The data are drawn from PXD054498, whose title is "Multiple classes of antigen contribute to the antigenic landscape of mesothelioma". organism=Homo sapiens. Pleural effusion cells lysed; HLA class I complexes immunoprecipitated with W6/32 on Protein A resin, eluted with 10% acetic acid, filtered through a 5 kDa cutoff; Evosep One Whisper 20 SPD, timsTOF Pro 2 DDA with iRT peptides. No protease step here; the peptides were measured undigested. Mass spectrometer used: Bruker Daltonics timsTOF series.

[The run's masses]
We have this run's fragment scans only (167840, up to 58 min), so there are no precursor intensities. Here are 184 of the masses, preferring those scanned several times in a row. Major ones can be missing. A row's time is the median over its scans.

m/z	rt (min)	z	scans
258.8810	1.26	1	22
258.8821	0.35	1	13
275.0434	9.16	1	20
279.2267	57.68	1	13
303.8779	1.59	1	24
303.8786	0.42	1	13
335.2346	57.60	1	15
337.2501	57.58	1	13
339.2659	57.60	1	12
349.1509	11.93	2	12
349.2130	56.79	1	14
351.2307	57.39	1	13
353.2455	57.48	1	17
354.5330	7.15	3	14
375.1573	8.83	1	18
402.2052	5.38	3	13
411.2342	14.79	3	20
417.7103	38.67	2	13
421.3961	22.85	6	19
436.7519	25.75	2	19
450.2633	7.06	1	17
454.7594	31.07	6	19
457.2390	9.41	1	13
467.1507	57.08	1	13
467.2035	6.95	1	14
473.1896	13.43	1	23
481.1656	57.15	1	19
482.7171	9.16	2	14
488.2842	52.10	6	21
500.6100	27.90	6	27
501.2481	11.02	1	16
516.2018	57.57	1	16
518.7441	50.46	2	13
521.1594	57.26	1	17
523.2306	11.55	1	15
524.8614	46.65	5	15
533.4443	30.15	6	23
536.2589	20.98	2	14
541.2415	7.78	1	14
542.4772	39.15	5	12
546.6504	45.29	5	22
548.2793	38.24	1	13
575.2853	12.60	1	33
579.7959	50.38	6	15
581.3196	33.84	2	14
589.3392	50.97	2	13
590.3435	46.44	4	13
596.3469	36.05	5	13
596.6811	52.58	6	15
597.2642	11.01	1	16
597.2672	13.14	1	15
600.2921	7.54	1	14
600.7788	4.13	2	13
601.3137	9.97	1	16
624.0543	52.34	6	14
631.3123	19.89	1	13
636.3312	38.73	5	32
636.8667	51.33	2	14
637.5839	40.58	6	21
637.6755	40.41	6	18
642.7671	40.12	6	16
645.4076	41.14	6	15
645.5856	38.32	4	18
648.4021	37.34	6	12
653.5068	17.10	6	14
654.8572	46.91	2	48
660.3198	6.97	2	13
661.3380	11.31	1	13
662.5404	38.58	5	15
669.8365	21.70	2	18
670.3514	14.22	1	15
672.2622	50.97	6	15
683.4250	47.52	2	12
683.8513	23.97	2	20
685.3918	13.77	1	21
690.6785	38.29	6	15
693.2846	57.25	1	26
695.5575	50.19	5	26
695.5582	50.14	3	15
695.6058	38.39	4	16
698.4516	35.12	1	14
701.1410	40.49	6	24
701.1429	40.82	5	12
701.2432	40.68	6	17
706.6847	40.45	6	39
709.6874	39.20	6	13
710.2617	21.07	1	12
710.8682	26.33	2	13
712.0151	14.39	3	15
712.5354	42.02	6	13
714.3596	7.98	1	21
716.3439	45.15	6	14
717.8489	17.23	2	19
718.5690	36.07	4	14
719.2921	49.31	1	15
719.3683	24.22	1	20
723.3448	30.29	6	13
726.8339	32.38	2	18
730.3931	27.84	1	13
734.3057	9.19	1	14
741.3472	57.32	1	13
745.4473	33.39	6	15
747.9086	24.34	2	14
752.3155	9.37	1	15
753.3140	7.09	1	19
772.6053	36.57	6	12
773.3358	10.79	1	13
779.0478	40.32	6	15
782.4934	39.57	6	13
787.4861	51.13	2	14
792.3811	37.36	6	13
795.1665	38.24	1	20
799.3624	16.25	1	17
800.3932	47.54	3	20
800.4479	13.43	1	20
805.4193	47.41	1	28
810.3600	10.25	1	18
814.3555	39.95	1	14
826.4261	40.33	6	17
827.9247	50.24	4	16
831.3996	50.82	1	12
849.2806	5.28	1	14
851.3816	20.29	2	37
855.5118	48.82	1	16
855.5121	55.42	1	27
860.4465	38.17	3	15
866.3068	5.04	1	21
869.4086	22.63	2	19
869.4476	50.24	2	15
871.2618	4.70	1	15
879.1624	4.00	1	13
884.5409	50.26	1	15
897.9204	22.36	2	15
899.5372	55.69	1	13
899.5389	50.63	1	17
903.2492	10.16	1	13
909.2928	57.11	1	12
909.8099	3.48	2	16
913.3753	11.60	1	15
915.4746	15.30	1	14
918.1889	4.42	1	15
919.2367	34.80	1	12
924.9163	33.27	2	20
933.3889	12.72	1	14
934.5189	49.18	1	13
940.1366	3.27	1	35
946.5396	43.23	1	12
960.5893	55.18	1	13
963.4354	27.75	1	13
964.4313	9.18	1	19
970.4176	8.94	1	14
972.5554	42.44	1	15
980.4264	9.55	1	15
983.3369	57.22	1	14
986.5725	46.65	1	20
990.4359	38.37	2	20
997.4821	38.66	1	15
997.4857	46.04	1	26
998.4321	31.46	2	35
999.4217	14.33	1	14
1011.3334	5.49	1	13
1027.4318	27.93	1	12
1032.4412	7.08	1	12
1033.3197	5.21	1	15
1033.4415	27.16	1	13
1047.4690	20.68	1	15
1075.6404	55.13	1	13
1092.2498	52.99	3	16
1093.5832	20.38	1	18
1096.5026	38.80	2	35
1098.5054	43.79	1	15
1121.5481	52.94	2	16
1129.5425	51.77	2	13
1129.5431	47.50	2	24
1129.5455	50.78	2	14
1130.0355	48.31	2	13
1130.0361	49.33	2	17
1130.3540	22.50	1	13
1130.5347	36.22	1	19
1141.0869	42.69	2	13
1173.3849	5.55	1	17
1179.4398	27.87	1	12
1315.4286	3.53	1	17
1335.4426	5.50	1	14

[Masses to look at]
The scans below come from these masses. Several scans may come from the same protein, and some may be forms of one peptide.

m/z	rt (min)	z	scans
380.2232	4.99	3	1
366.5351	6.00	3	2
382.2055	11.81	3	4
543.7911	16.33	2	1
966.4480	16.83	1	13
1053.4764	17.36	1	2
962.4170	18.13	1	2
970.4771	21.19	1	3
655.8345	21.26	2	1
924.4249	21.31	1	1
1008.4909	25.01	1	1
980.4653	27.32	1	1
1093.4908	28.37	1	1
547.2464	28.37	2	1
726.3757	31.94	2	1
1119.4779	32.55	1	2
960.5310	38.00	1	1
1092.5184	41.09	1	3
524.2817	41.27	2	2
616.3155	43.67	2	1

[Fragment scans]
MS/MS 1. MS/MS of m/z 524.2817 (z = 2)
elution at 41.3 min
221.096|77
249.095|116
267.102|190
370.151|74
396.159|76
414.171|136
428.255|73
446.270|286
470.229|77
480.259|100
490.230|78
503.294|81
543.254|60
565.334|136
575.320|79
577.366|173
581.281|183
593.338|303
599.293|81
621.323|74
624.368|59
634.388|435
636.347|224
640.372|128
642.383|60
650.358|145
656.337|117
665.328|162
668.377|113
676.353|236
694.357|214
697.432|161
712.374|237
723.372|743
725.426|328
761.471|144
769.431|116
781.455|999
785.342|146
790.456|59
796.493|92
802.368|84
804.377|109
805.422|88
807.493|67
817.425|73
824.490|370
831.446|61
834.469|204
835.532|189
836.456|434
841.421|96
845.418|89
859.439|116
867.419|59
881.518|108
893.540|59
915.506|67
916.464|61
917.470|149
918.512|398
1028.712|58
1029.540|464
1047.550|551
Explained peaks: 249.095 is b2-H2O; 396.159 is b3-H2O; 414.171 is b3; 446.270 is internal FGKL; 577.366 is y5; 581.281 is b5-H2O; 599.293 is b5; 634.388 is y6; 694.357 is b6-H2O; 712.374 is b6; 781.455 is y7; 831.446 is a7; 841.421 is b7-H2O; 859.439 is b7; 916.464 is b8; 918.512 is y8; 1047.550 is p
Putative peptide: EHFGKLFGL (prob. 99%)
From: Equilibrative nucleobase transporter 1 (SLC43A3, Q8NBI5)

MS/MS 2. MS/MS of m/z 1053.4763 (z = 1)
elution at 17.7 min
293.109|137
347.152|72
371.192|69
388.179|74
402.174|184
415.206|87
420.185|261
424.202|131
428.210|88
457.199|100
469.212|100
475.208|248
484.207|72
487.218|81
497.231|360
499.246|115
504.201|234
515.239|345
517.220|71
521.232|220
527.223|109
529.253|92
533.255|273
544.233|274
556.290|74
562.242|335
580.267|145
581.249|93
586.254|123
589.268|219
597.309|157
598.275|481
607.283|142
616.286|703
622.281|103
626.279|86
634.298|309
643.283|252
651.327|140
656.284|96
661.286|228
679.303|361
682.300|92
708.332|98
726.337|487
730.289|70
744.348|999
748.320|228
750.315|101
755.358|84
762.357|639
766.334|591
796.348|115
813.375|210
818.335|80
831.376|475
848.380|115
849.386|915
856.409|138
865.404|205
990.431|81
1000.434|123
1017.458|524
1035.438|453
Explained peaks: 347.152 is internal SGTT; 388.179 is internal GTTQ; 402.174 is y3-H2O; 420.185 is y3; 515.239 is b6-H2O; 521.232 is y4; 533.255 is b6; 616.286 is b7-H2O; 622.281 is y5; 634.298 is b7; 661.286 is y6-H2O; 679.303 is y6; 744.348 is b8-H2O; 748.320 is y7-H2O; 762.357 is b8; 766.334 is y7; 831.376 is b9-H2O; 848.380 is y8-NH3; 849.386 is b9; 865.404 is y8
Putative peptide: STVSGTTQSW (prob. 99%)
From: E3 ubiquitin-protein ligase HECTD1 (HECTD1, Q9ULT8)

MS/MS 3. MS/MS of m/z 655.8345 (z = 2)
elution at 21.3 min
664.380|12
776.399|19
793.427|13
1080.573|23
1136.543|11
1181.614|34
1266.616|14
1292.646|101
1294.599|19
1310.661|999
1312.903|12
Explained peaks: 664.380 is y5; 776.399 is y6-NH3; 793.427 is y6; 1080.573 is y9; 1136.543 is b10; 1181.614 is y10; 1310.661 is p
Putative peptide: ETSSLESFVRR (prob. 90%)
From: E3 ubiquitin-protein ligase HECTD1 (HECTD1, Q9ULT8)

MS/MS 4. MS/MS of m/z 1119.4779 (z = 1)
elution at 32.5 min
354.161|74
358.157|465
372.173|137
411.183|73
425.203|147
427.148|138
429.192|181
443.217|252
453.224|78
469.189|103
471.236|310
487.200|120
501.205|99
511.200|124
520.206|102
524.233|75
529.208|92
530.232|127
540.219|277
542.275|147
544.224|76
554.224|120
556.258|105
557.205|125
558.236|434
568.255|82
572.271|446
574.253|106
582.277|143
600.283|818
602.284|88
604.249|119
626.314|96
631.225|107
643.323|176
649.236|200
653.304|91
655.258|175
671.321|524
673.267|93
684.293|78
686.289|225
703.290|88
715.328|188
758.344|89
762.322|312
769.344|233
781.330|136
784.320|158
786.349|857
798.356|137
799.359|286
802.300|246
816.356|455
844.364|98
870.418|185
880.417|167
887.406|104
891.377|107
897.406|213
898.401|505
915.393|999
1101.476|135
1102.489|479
Explained peaks: 354.161 is internal EEL-H2O; 358.157 is b3; 372.173 is internal EEL; 429.192 is internal LEAD; 443.217 is internal ELEA; 453.224 is b4-H2O; 471.236 is b4; 520.206 is y4; 582.277 is b5-H2O; 600.283 is b5; 631.225 is y5-H2O; 643.323 is a6; 649.236 is y5; 653.304 is b6-H2O; 671.321 is b6; 758.344 is a7; 762.322 is y6; 786.349 is b7; 887.406 is a8; 891.377 is y7; 915.393 is b8; 1101.476 is p-H2O
Putative peptide: VEELEADEW (prob. 99%)
From: Anaphase-promoting complex subunit 16 (ANAPC16, Q96DE5)

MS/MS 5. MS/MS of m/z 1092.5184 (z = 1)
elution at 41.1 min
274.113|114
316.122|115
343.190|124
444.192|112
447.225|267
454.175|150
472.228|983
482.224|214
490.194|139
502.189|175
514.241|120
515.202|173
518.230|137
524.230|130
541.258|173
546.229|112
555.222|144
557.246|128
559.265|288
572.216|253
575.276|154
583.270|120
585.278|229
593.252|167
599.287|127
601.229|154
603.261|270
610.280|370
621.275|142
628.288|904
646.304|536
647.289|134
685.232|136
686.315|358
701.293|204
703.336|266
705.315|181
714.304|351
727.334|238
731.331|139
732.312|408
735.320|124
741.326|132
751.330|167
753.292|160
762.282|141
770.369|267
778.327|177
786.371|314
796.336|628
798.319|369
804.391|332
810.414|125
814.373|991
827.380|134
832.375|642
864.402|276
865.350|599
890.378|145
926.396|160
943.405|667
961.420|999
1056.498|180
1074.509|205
Explained peaks: 274.113 is internal SW; 316.122 is internal WE; 343.190 is b3; 447.225 is y3; 472.228 is b4; 490.194 is internal ESSW; 541.258 is b5-H2O; 559.265 is b5; 603.261 is y5-H2O; 621.275 is y5; 628.288 is b6-H2O; 646.304 is b6; 732.312 is y6-H2O; 814.373 is b7-H2O; 832.375 is b7; 943.405 is b8-H2O; 961.420 is b8; 1074.509 is p-H2O
Putative peptide: TQLESSWEL (prob. 99%)
From: E3 ubiquitin-protein ligase HECTD1 (HECTD1, Q9ULT8)

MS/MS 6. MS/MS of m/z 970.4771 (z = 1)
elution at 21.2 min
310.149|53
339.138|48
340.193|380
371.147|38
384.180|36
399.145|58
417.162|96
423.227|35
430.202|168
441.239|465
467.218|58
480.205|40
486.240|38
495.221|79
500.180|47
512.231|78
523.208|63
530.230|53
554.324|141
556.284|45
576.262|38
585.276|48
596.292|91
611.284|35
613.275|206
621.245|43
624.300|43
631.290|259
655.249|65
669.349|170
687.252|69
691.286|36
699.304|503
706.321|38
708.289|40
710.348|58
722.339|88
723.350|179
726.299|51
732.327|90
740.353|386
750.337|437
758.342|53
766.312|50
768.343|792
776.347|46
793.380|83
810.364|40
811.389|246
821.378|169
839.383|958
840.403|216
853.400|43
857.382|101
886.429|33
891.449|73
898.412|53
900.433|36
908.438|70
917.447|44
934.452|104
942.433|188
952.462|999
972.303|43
Explained peaks: 310.149 is internal THA; 340.193 is y3; 399.145 is b4-H2O; 417.162 is b4; 423.227 is y4-H2O; 441.239 is y4; 467.218 is internal DITH; 512.231 is b5-H2O; 530.230 is b5; 554.324 is y5; 613.275 is b6-H2O; 631.290 is b6; 669.349 is y6; 740.353 is a7; 750.337 is b7-H2O; 768.343 is b7; 811.389 is a8; 821.378 is b8-H2O; 839.383 is b8; 952.462 is p-H2O
Putative peptide: ETADITHAL (prob. 99%)
From: Rab3 GTPase-activating protein catalytic subunit (RAB3GAP1, Q15042)

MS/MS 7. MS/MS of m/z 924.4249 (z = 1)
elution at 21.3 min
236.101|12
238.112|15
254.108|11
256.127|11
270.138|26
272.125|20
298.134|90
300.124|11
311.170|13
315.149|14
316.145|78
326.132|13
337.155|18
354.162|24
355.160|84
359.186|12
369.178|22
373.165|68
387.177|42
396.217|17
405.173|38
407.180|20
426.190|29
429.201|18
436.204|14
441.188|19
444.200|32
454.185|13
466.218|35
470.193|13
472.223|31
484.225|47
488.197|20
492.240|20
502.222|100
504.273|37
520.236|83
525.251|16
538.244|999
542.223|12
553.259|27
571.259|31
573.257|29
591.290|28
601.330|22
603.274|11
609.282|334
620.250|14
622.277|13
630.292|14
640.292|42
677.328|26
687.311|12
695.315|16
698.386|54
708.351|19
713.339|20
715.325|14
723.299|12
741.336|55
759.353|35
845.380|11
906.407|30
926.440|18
Explained peaks: 238.112 is internal APS-H2O; 254.108 is internal PSS-H2O; 256.127 is internal APS; 272.125 is internal PSS; 316.145 is b3; 354.162 is y3; 359.186 is a4; 369.178 is b4-H2O; 373.165 is internal PSST; 387.177 is b4; 441.188 is y4; 466.218 is b5-H2O; 484.225 is b5; 520.236 is y5-H2O; 538.244 is y5; 553.259 is b6-H2O; 571.259 is b6; 591.290 is y6-H2O; 609.282 is y6; 640.292 is b7-H2O; 708.351 is y7; 741.336 is b8-H2O; 759.353 is b8; 906.407 is p-H2O
Putative peptide: DTVAPSSTF (prob. 99%)
From: Beta-arrestin-1 (ARRB1, P49407)

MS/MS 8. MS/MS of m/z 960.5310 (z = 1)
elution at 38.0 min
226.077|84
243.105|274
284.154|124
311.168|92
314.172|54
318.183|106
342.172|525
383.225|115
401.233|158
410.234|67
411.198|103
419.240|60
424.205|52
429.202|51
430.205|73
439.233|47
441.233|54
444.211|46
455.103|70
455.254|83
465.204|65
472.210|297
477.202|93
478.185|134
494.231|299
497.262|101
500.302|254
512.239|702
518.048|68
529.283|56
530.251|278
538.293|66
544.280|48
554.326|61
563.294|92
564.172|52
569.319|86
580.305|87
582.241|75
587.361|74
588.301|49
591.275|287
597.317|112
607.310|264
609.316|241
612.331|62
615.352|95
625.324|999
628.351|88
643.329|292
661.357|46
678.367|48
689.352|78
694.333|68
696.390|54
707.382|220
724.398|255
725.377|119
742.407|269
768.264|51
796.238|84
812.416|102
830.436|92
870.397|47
Explained peaks: 243.105 is b2; 314.172 is a3; 342.172 is b3; 401.233 is internal VSTI; 411.198 is b4-H2O; 429.202 is b4; 512.239 is b5-H2O; 530.251 is b5; 625.324 is b6-H2O; 643.329 is b6; 724.398 is b7-H2O; 725.377 is b7-NH3; 742.407 is b7
Putative peptide: NQVSTIVSL (prob. 95%)
From: E3 ubiquitin-protein ligase HECTD1 (HECTD1, Q9ULT8)

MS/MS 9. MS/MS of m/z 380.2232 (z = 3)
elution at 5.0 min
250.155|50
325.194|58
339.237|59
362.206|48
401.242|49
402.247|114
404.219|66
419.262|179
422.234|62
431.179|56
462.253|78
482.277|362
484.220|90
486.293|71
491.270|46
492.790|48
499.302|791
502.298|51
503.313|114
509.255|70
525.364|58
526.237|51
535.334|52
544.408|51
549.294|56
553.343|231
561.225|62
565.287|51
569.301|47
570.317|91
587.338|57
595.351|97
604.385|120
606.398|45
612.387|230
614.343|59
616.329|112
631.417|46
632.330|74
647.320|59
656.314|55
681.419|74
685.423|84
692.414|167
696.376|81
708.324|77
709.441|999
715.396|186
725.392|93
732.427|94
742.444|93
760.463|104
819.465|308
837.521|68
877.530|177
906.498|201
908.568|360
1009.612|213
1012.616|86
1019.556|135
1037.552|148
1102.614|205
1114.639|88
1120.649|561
Explained peaks: 250.155 is y4++; 325.194 is internal PAR; 339.237 is internal KPI; 402.247 is y3; 419.262 is y7++; 482.277 is y4-NH3; 499.302 is y4; 509.255 is b5-H2O; 535.334 is internal PIPAR; 595.351 is y5-NH3; 612.387 is y5; 692.414 is y6-NH3; 709.441 is y6; 837.521 is y7; 908.568 is y8; 1009.612 is y9
Putative peptide: ETAKPIPARR (prob. 99%)
From: Rab3 GTPase-activating protein catalytic subunit (RAB3GAP1, Q15042)

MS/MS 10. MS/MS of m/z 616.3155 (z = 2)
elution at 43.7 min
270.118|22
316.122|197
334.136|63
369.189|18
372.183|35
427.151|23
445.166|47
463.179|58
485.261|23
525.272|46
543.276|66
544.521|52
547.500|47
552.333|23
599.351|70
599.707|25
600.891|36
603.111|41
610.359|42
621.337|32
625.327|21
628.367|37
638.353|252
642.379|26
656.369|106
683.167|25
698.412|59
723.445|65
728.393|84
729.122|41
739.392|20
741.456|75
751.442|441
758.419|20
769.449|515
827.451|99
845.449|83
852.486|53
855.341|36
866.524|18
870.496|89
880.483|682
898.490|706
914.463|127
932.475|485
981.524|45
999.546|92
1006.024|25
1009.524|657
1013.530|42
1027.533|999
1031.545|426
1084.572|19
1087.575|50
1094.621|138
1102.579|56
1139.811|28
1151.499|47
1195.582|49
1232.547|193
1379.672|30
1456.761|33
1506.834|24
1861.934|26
Explained peaks: 316.122 is y2-H2O; 334.136 is y2; 445.166 is y3-H2O; 463.179 is y3; 485.261 is internal ILEE; 525.272 is b5-H2O; 543.276 is b5; 628.367 is a6; 638.353 is b6-H2O; 656.369 is b6; 741.456 is a7; 751.442 is b7-H2O; 769.449 is b7; 845.449 is y6; 870.496 is a8; 880.483 is b8-H2O; 898.490 is b8; 914.463 is y7-H2O; 932.475 is y7; 999.546 is a9; 1009.524 is b9-H2O; 1013.530 is y8-H2O; 1027.533 is b9; 1031.545 is y8; 1084.572 is y9-H2O; 1102.579 is y9
Putative peptide: EAVSRILEEW (prob. 99%)
From: WW domain-containing oxidoreductase (WWOX, Q9NZC7)

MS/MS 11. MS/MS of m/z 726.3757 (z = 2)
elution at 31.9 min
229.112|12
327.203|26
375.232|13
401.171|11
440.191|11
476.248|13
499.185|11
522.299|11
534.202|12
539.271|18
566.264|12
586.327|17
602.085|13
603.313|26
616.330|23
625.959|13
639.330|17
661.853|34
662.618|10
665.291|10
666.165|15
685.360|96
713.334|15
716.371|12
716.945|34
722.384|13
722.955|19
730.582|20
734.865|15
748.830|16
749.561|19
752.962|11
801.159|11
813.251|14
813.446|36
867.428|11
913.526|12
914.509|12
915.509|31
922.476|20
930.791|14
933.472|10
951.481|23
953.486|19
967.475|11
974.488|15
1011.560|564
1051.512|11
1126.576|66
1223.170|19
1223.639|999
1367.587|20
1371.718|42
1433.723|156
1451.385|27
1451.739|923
Explained peaks: 229.112 is b2; 327.203 is internal PTK; 375.232 is y3; 522.299 is y4; 539.271 is b9++; 603.313 is y10-H2O++; 639.330 is b11++; 661.853 is y11++; 685.360 is y5; 813.446 is y6; 914.509 is y7; 1011.560 is y8; 1126.576 is y9; 1223.639 is y10; 1451.739 is p
Putative peptide: EVPDPTKYFVTR (prob. 99%)
From: Lysine-specific histone demethylase 2 (KDM1B, Q8NB78)

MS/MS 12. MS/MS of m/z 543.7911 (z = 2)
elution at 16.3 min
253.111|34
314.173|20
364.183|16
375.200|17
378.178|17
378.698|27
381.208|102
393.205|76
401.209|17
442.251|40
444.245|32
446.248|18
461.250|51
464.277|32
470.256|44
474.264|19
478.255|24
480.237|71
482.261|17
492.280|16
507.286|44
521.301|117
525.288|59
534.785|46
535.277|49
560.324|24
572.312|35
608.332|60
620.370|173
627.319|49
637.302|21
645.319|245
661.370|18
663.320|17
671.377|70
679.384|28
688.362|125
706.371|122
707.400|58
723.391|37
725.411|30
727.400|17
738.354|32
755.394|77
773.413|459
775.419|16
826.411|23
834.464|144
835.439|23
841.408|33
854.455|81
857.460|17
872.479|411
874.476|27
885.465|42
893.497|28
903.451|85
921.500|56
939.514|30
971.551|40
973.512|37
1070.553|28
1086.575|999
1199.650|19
Explained peaks: 253.111 is y2; 314.173 is b3; 364.183 is y3-NH3; 375.200 is internal KTY-H2O; 378.698 is y6-NH3++; 381.208 is y3; 393.205 is internal KTY; 461.250 is b8++; 480.237 is internal TYKS; 492.280 is internal VKTY; 521.301 is internal KTYK; 525.288 is b5-H2O; 534.785 is p-H2O++; 535.277 is p-NH3++; 627.319 is y5-H2O; 645.319 is y5; 688.362 is b6-H2O; 706.371 is b6; 755.394 is y6-H2O; 773.413 is y6; 834.464 is b7; 854.455 is y7-H2O; 872.479 is y7; 893.497 is a8; 921.500 is b8; 971.551 is y8; 1086.575 is p
Putative peptide: DVVKTYKSF (prob. 99%)
From: 6-phosphofructo-2-kinase/fructose-2,6-bisphosphatase 4 (PFKFB4, Q16877)

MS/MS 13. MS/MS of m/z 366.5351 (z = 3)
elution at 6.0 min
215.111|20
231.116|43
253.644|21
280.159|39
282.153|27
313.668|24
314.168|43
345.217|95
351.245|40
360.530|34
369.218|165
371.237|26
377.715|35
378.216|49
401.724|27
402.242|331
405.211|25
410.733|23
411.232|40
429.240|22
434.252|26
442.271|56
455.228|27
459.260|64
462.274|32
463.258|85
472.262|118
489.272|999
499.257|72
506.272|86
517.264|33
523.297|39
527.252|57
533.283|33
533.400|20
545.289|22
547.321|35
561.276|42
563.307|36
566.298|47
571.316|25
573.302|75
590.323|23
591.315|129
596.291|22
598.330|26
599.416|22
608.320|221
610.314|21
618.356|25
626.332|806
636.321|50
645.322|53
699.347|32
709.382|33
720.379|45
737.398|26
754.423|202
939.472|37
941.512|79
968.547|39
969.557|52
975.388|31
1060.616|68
Explained peaks: 215.111 is y2-NH3; 313.668 is y6++; 345.217 is y3; 360.530 is p-H2O+++; 377.715 is y7++; 402.242 is y4; 434.252 is y8++; 472.262 is b4; 489.272 is y5; 591.315 is b5-H2O; 608.320 is y6-H2O; 626.332 is y6; 737.398 is y7-NH3; 754.423 is y7; 968.547 is y9
Putative peptide: ETLKHSGIGR (prob. 99%)
From: Protein IWS1 homolog (IWS1, Q96ST2)

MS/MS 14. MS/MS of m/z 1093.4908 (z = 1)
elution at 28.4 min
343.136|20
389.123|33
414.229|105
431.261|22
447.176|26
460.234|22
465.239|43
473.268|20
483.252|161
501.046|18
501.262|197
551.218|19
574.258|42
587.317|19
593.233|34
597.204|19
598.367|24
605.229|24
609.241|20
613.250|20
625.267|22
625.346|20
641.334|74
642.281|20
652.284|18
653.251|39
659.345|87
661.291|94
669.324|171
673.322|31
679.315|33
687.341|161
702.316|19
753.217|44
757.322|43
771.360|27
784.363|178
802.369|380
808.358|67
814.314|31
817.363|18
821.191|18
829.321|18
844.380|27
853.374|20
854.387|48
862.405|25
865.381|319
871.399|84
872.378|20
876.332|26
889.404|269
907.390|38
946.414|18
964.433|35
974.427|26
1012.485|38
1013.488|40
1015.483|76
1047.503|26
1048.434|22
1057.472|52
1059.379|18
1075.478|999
Explained peaks: 414.229 is b4; 473.268 is a5; 483.252 is b5-H2O; 501.262 is b5; 593.233 is y4; 659.345 is a6; 669.324 is b6-H2O; 687.341 is b6; 784.363 is b7-H2O; 802.369 is b7; 808.358 is y6; 865.381 is y7; 871.399 is b8-H2O; 872.378 is b8-NH3; 889.404 is b8; 1075.478 is p-H2O
Putative peptide: EVGKSWDSW (prob. 99%)
From: Rab3 GTPase-activating protein catalytic subunit (RAB3GAP1, Q15042)

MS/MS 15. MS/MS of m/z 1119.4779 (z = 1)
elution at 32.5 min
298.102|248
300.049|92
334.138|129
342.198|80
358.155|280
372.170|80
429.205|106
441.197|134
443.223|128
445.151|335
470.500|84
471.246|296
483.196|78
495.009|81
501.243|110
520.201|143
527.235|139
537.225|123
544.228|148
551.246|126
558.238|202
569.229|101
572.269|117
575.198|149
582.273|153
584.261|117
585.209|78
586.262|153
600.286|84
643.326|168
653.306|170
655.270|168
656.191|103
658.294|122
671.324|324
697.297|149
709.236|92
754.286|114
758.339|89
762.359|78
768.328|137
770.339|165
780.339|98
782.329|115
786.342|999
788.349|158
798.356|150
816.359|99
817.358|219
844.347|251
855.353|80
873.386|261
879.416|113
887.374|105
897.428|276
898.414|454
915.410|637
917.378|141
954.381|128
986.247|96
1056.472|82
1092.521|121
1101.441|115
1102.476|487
Same precursor as scan 4 and at about the same time. Shared peaks include scan 4's b3, b4, b5, b6, b7, b8 and y4.
Explained peaks: 334.138 is y2; 358.155 is b3; 372.170 is internal EEL; 445.151 is internal EADE; 471.246 is b4; 520.201 is y4; 582.273 is b5-H2O; 600.286 is b5; 643.326 is a6; 653.306 is b6-H2O; 671.324 is b6; 768.328 is b7-H2O; 786.342 is b7; 873.386 is y7-H2O; 915.410 is b8; 1101.441 is p-H2O; 1102.476 is p-NH3
Putative peptide: VEELEADEW (prob. 99%)
From: Anaphase-promoting complex subunit 16 (ANAPC16, Q96DE5)

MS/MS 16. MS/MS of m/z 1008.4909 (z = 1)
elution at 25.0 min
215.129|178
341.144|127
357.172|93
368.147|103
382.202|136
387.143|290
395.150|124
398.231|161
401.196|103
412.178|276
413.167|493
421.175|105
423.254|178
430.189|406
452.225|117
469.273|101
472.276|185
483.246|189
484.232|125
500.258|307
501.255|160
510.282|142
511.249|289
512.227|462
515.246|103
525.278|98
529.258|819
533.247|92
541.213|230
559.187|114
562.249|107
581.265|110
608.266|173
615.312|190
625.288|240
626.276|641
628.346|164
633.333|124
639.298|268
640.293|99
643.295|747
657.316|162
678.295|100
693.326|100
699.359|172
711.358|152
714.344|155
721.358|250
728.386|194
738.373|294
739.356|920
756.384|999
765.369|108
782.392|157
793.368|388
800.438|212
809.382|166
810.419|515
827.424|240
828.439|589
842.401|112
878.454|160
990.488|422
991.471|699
Explained peaks: 398.231 is internal AVNI; 401.196 is internal ETAV; 412.178 is b4-H2O; 413.167 is b4-NH3; 430.189 is b4; 511.249 is b5-H2O; 512.227 is b5-NH3; 529.258 is b5; 615.312 is a6; 625.288 is b6-H2O; 626.276 is b6-NH3; 643.295 is b6; 728.386 is a7; 738.373 is b7-H2O; 739.356 is b7-NH3; 756.384 is b7; 827.424 is b8; 990.488 is p-H2O; 991.471 is p-NH3
Putative peptide: QETAVNIAY (prob. 99%)
From: Phospholipid-transporting ATPase VA (ATP10A, O60312) (or a close relative)

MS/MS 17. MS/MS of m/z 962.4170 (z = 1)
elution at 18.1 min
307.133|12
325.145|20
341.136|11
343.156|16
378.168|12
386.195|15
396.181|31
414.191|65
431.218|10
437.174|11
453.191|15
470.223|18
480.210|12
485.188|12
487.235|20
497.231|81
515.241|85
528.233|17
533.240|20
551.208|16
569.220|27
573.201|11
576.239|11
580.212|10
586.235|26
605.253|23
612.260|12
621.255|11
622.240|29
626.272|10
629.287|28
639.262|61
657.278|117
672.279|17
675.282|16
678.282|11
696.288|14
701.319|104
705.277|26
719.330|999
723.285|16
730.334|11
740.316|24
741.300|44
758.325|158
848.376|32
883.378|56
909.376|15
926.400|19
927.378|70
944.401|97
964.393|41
Explained peaks: 341.136 is b3; 343.156 is internal PGST; 414.191 is internal PGSTA; 485.188 is b5; 515.241 is internal PGSTAT; 569.220 is b6-NH3; 586.235 is b6; 629.287 is a7; 639.262 is b7-H2O; 657.278 is b7; 701.319 is y7-H2O; 719.330 is y7; 730.334 is a8; 740.316 is b8-H2O; 741.300 is b8-NH3; 758.325 is b8; 848.376 is y8; 944.401 is p-H2O
Putative peptide: NEPGSTATW (prob. 99%)
From: E3 ubiquitin-protein ligase HECTD1 (HECTD1, Q9ULT8)

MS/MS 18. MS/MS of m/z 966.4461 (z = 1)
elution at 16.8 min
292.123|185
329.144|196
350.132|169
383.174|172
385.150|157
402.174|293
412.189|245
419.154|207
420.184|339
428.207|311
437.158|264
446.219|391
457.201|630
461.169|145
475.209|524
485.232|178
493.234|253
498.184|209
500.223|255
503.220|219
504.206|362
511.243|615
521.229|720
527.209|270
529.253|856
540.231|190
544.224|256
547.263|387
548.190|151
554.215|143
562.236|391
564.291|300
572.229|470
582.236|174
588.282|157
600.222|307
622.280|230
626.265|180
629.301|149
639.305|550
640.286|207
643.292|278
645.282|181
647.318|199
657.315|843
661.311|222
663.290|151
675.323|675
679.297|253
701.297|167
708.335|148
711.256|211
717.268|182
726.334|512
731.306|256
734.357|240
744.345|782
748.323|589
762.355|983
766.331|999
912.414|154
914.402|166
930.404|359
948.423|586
Compared with scan 2, this peptide measures about 87.03 Da lighter. The peaks in common include scan 2's y3, y4, y5, y6 and y7. Shifted by that mass: that scan's b6 to 446.219 (b5 here), b7 to 547.263 (b6 here), b8 to 675.323 (b7 here), b9 to 762.355 (b8 here).
Explained peaks: 292.123 is y2; 402.174 is y3-H2O; 420.184 is y3; 428.207 is b5-H2O; 446.219 is b5; 503.220 is y4-H2O; 504.206 is y4-NH3; 521.229 is y4; 529.253 is b6-H2O; 547.263 is b6; 622.280 is y5; 657.315 is b7-H2O; 675.323 is b7; 679.297 is y6; 734.357 is a8; 744.345 is b8-H2O; 748.323 is y7-H2O; 762.355 is b8; 766.331 is y7; 948.423 is p-H2O
Putative peptide: TVSGTTQSW (prob. 99%)
From: E3 ubiquitin-protein ligase HECTD1 (HECTD1, Q9ULT8)

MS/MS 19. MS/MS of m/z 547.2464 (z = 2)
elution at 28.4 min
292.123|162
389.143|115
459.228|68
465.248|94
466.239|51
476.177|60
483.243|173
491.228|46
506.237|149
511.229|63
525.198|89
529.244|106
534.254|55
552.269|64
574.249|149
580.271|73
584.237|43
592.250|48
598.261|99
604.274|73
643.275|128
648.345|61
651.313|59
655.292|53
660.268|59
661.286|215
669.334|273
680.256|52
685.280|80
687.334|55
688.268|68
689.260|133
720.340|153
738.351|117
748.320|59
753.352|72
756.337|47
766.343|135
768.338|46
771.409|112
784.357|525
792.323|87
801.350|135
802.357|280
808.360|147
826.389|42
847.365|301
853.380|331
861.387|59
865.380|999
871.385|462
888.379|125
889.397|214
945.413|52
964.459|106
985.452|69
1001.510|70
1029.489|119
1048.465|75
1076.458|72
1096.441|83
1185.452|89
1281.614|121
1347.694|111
The same neutral mass as scan 14, at another charge and at about the same time. Shared peaks include scan 14's b6, b7, b8, y6 and y7.
Explained peaks: 292.123 is y2; 389.143 is y3-H2O; 459.228 is internal GKSW; 476.177 is internal SWDS; 483.243 is b5-H2O; 669.334 is b6-H2O; 680.256 is y5; 687.334 is b6; 784.357 is b7-H2O; 802.357 is b7; 808.360 is y6; 847.365 is y7-H2O; 861.387 is a8; 865.380 is y7; 871.385 is b8-H2O; 889.397 is b8; 964.459 is y8
Putative peptide: EVGKSWDSW (prob. 99%)
From: Rab3 GTPase-activating protein catalytic subunit (RAB3GAP1, Q15042)

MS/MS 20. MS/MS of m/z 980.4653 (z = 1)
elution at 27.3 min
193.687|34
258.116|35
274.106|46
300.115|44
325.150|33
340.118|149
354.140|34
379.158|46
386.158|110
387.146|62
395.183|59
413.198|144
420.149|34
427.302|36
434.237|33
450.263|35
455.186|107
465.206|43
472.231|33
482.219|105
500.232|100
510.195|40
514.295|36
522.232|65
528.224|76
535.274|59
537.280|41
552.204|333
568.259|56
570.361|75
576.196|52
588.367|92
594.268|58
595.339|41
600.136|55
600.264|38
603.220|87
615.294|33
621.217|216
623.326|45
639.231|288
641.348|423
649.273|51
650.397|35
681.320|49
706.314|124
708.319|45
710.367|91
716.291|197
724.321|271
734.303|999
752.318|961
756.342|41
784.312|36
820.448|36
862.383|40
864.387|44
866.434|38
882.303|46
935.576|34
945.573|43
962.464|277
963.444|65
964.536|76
Explained peaks: 300.115 is internal SPD; 340.118 is b3; 387.146 is internal SPDS; 413.198 is internal PDSL; 552.204 is b5; 621.217 is b6-H2O; 639.231 is b6; 641.348 is y6; 710.367 is y7-H2O; 724.321 is a7; 734.303 is b7-H2O; 752.318 is b7; 962.464 is p-H2O; 963.444 is p-NH3
Putative peptide: DHSPDSLPL (prob. 99%)
From: Lysine-specific histone demethylase 2 (KDM1B, Q8NB78)

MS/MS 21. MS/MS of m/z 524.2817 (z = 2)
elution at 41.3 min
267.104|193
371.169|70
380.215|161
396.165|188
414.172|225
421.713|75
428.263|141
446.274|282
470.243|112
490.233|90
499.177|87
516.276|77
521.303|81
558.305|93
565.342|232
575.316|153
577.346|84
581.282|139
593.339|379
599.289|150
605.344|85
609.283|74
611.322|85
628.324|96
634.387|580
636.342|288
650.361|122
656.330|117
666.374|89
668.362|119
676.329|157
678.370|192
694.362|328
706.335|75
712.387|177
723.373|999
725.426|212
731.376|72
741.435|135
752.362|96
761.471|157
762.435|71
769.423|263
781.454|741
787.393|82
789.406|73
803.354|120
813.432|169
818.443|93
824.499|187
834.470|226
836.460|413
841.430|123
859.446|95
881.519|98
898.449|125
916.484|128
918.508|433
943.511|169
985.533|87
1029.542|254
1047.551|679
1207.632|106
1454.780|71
Same precursor as scan 1 and at about the same time. The peaks in common include scan 1's b3, b5, b6, b7, b8, y6, y7 and y8.
Explained peaks: 267.104 is b2; 396.165 is b3-H2O; 414.172 is b3; 421.713 is b7-NH3++; 446.274 is internal FGKL; 470.243 is internal HFGK; 581.282 is b5-H2O; 599.289 is b5; 634.387 is y6; 694.362 is b6-H2O; 712.387 is b6; 781.454 is y7; 841.430 is b7-H2O; 859.446 is b7; 898.449 is b8-H2O; 916.484 is b8; 918.508 is y8; 1047.551 is p
Putative peptide: EHFGKLFGL (prob. 99%)
From: Equilibrative nucleobase transporter 1 (SLC43A3, Q8NBI5)

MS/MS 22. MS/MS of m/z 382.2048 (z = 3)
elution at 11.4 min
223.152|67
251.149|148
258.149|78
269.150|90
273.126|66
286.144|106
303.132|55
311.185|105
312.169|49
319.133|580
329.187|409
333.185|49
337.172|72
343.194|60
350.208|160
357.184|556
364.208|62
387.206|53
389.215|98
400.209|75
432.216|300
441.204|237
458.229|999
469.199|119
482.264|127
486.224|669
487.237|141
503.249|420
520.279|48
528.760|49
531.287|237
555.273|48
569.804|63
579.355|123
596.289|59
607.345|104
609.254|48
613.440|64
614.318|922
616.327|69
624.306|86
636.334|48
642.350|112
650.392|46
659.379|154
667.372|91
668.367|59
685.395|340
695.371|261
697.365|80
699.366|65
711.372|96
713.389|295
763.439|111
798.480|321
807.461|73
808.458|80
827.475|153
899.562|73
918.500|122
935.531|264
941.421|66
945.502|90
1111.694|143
Explained peaks: 223.152 is internal LH-CO; 251.149 is internal LH; 258.149 is a2; 286.144 is b2; 319.133 is y2; 329.187 is a3; 350.208 is internal VLH; 357.184 is b3; 432.216 is y3; 458.229 is a4; 469.199 is b4-NH3; 482.264 is b8++; 486.224 is b4; 531.287 is y4; 614.318 is b5; 642.350 is y5-NH3; 659.379 is y5; 685.395 is a6; 695.371 is b6-H2O; 713.389 is b6; 808.458 is b7-H2O; 945.502 is b8-H2O
Putative peptide: REAEKVLHY (prob. 99%)
From: Rab3 GTPase-activating protein catalytic subunit (RAB3GAP1, Q15042)

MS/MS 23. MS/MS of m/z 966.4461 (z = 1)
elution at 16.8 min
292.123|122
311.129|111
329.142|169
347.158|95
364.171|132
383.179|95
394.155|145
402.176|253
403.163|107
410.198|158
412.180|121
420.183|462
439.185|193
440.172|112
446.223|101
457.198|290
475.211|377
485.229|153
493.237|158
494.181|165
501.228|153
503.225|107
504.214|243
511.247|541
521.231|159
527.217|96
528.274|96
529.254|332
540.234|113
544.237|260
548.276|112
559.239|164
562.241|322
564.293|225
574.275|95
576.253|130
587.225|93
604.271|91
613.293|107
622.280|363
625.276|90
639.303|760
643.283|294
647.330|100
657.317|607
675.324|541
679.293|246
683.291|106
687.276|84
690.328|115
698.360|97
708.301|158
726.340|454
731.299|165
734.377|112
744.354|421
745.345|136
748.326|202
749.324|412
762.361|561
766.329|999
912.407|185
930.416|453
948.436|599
The same precursor as scan 18 and at about the same time. Recurring here: scan 18's b7, b8, y2, y3, y4, y5, y6 and y7.
Explained peaks: 292.123 is y2; 347.158 is internal SGTT; 402.176 is y3-H2O; 420.183 is y3; 446.223 is b5; 503.225 is y4-H2O; 504.214 is y4-NH3; 521.231 is y4; 529.254 is b6-H2O; 604.271 is y5-H2O; 622.280 is y5; 647.330 is a7; 657.317 is b7-H2O; 675.324 is b7; 679.293 is y6; 744.354 is b8-H2O; 745.345 is b8-NH3; 748.326 is y7-H2O; 749.324 is y7-NH3; 762.361 is b8; 766.329 is y7; 948.436 is p-H2O
Putative peptide: TVSGTTQSW (prob. 99%)
From: E3 ubiquitin-protein ligase HECTD1 (HECTD1, Q9ULT8)

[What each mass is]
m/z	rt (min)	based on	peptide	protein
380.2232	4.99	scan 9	ETAKPIPARR	RAB3GAP1
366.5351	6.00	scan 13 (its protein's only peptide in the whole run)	ETLKHSGIGR	IWS1 (rests on one peptide)
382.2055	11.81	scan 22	REAEKVLHY	RAB3GAP1
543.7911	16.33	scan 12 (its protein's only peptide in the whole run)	DVVKTYKSF	PFKFB4 (rests on one peptide)
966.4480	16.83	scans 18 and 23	TVSGTTQSW	HECTD1
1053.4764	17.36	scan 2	STVSGTTQSW	HECTD1
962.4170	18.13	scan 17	NEPGSTATW	HECTD1
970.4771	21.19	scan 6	ETADITHAL	RAB3GAP1
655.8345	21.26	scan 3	ETSSLESFVRR	HECTD1
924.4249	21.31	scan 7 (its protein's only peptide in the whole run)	DTVAPSSTF	ARRB1 (rests on one peptide)
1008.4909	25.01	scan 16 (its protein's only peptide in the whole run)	QETAVNIAY	ATP10A (or a close relative) (rests on one peptide)
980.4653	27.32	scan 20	DHSPDSLPL	KDM1B
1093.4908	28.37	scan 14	EVGKSWDSW	RAB3GAP1
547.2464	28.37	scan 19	EVGKSWDSW	RAB3GAP1
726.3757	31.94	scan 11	EVPDPTKYFVTR	KDM1B
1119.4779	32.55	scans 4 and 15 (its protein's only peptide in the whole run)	VEELEADEW	ANAPC16 (rests on one peptide)
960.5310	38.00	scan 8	NQVSTIVSL	HECTD1
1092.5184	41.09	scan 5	TQLESSWEL	HECTD1
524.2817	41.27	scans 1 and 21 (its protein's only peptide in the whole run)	EHFGKLFGL	SLC43A3 (rests on one peptide)
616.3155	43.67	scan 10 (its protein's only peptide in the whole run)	EAVSRILEEW	WWOX (rests on one peptide)

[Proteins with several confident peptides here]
- Scans 2, 3, 5, 8, 17, 18 and 23: 6 peptides of E3 ubiquitin-protein ligase HECTD1 (HECTD1, Q9ULT8). These scans cover residues 274-282, 864-872, 1190-1198, 1351-1360 and 1541-1551 of its 2610 residues.
- Scans 6, 9, 14, 19 and 22: 4 peptides of Rab3 GTPase-activating protein catalytic subunit (RAB3GAP1, Q15042). These scans cover residues 356-364, 570-578, 741-750 and 759-767 of its 981 residues.
- Scans 11 and 20: 2 peptides of Lysine-specific histone demethylase 2 (KDM1B, Q8NB78). These scans cover residues 15-23 and 745-756 of its 822 residues.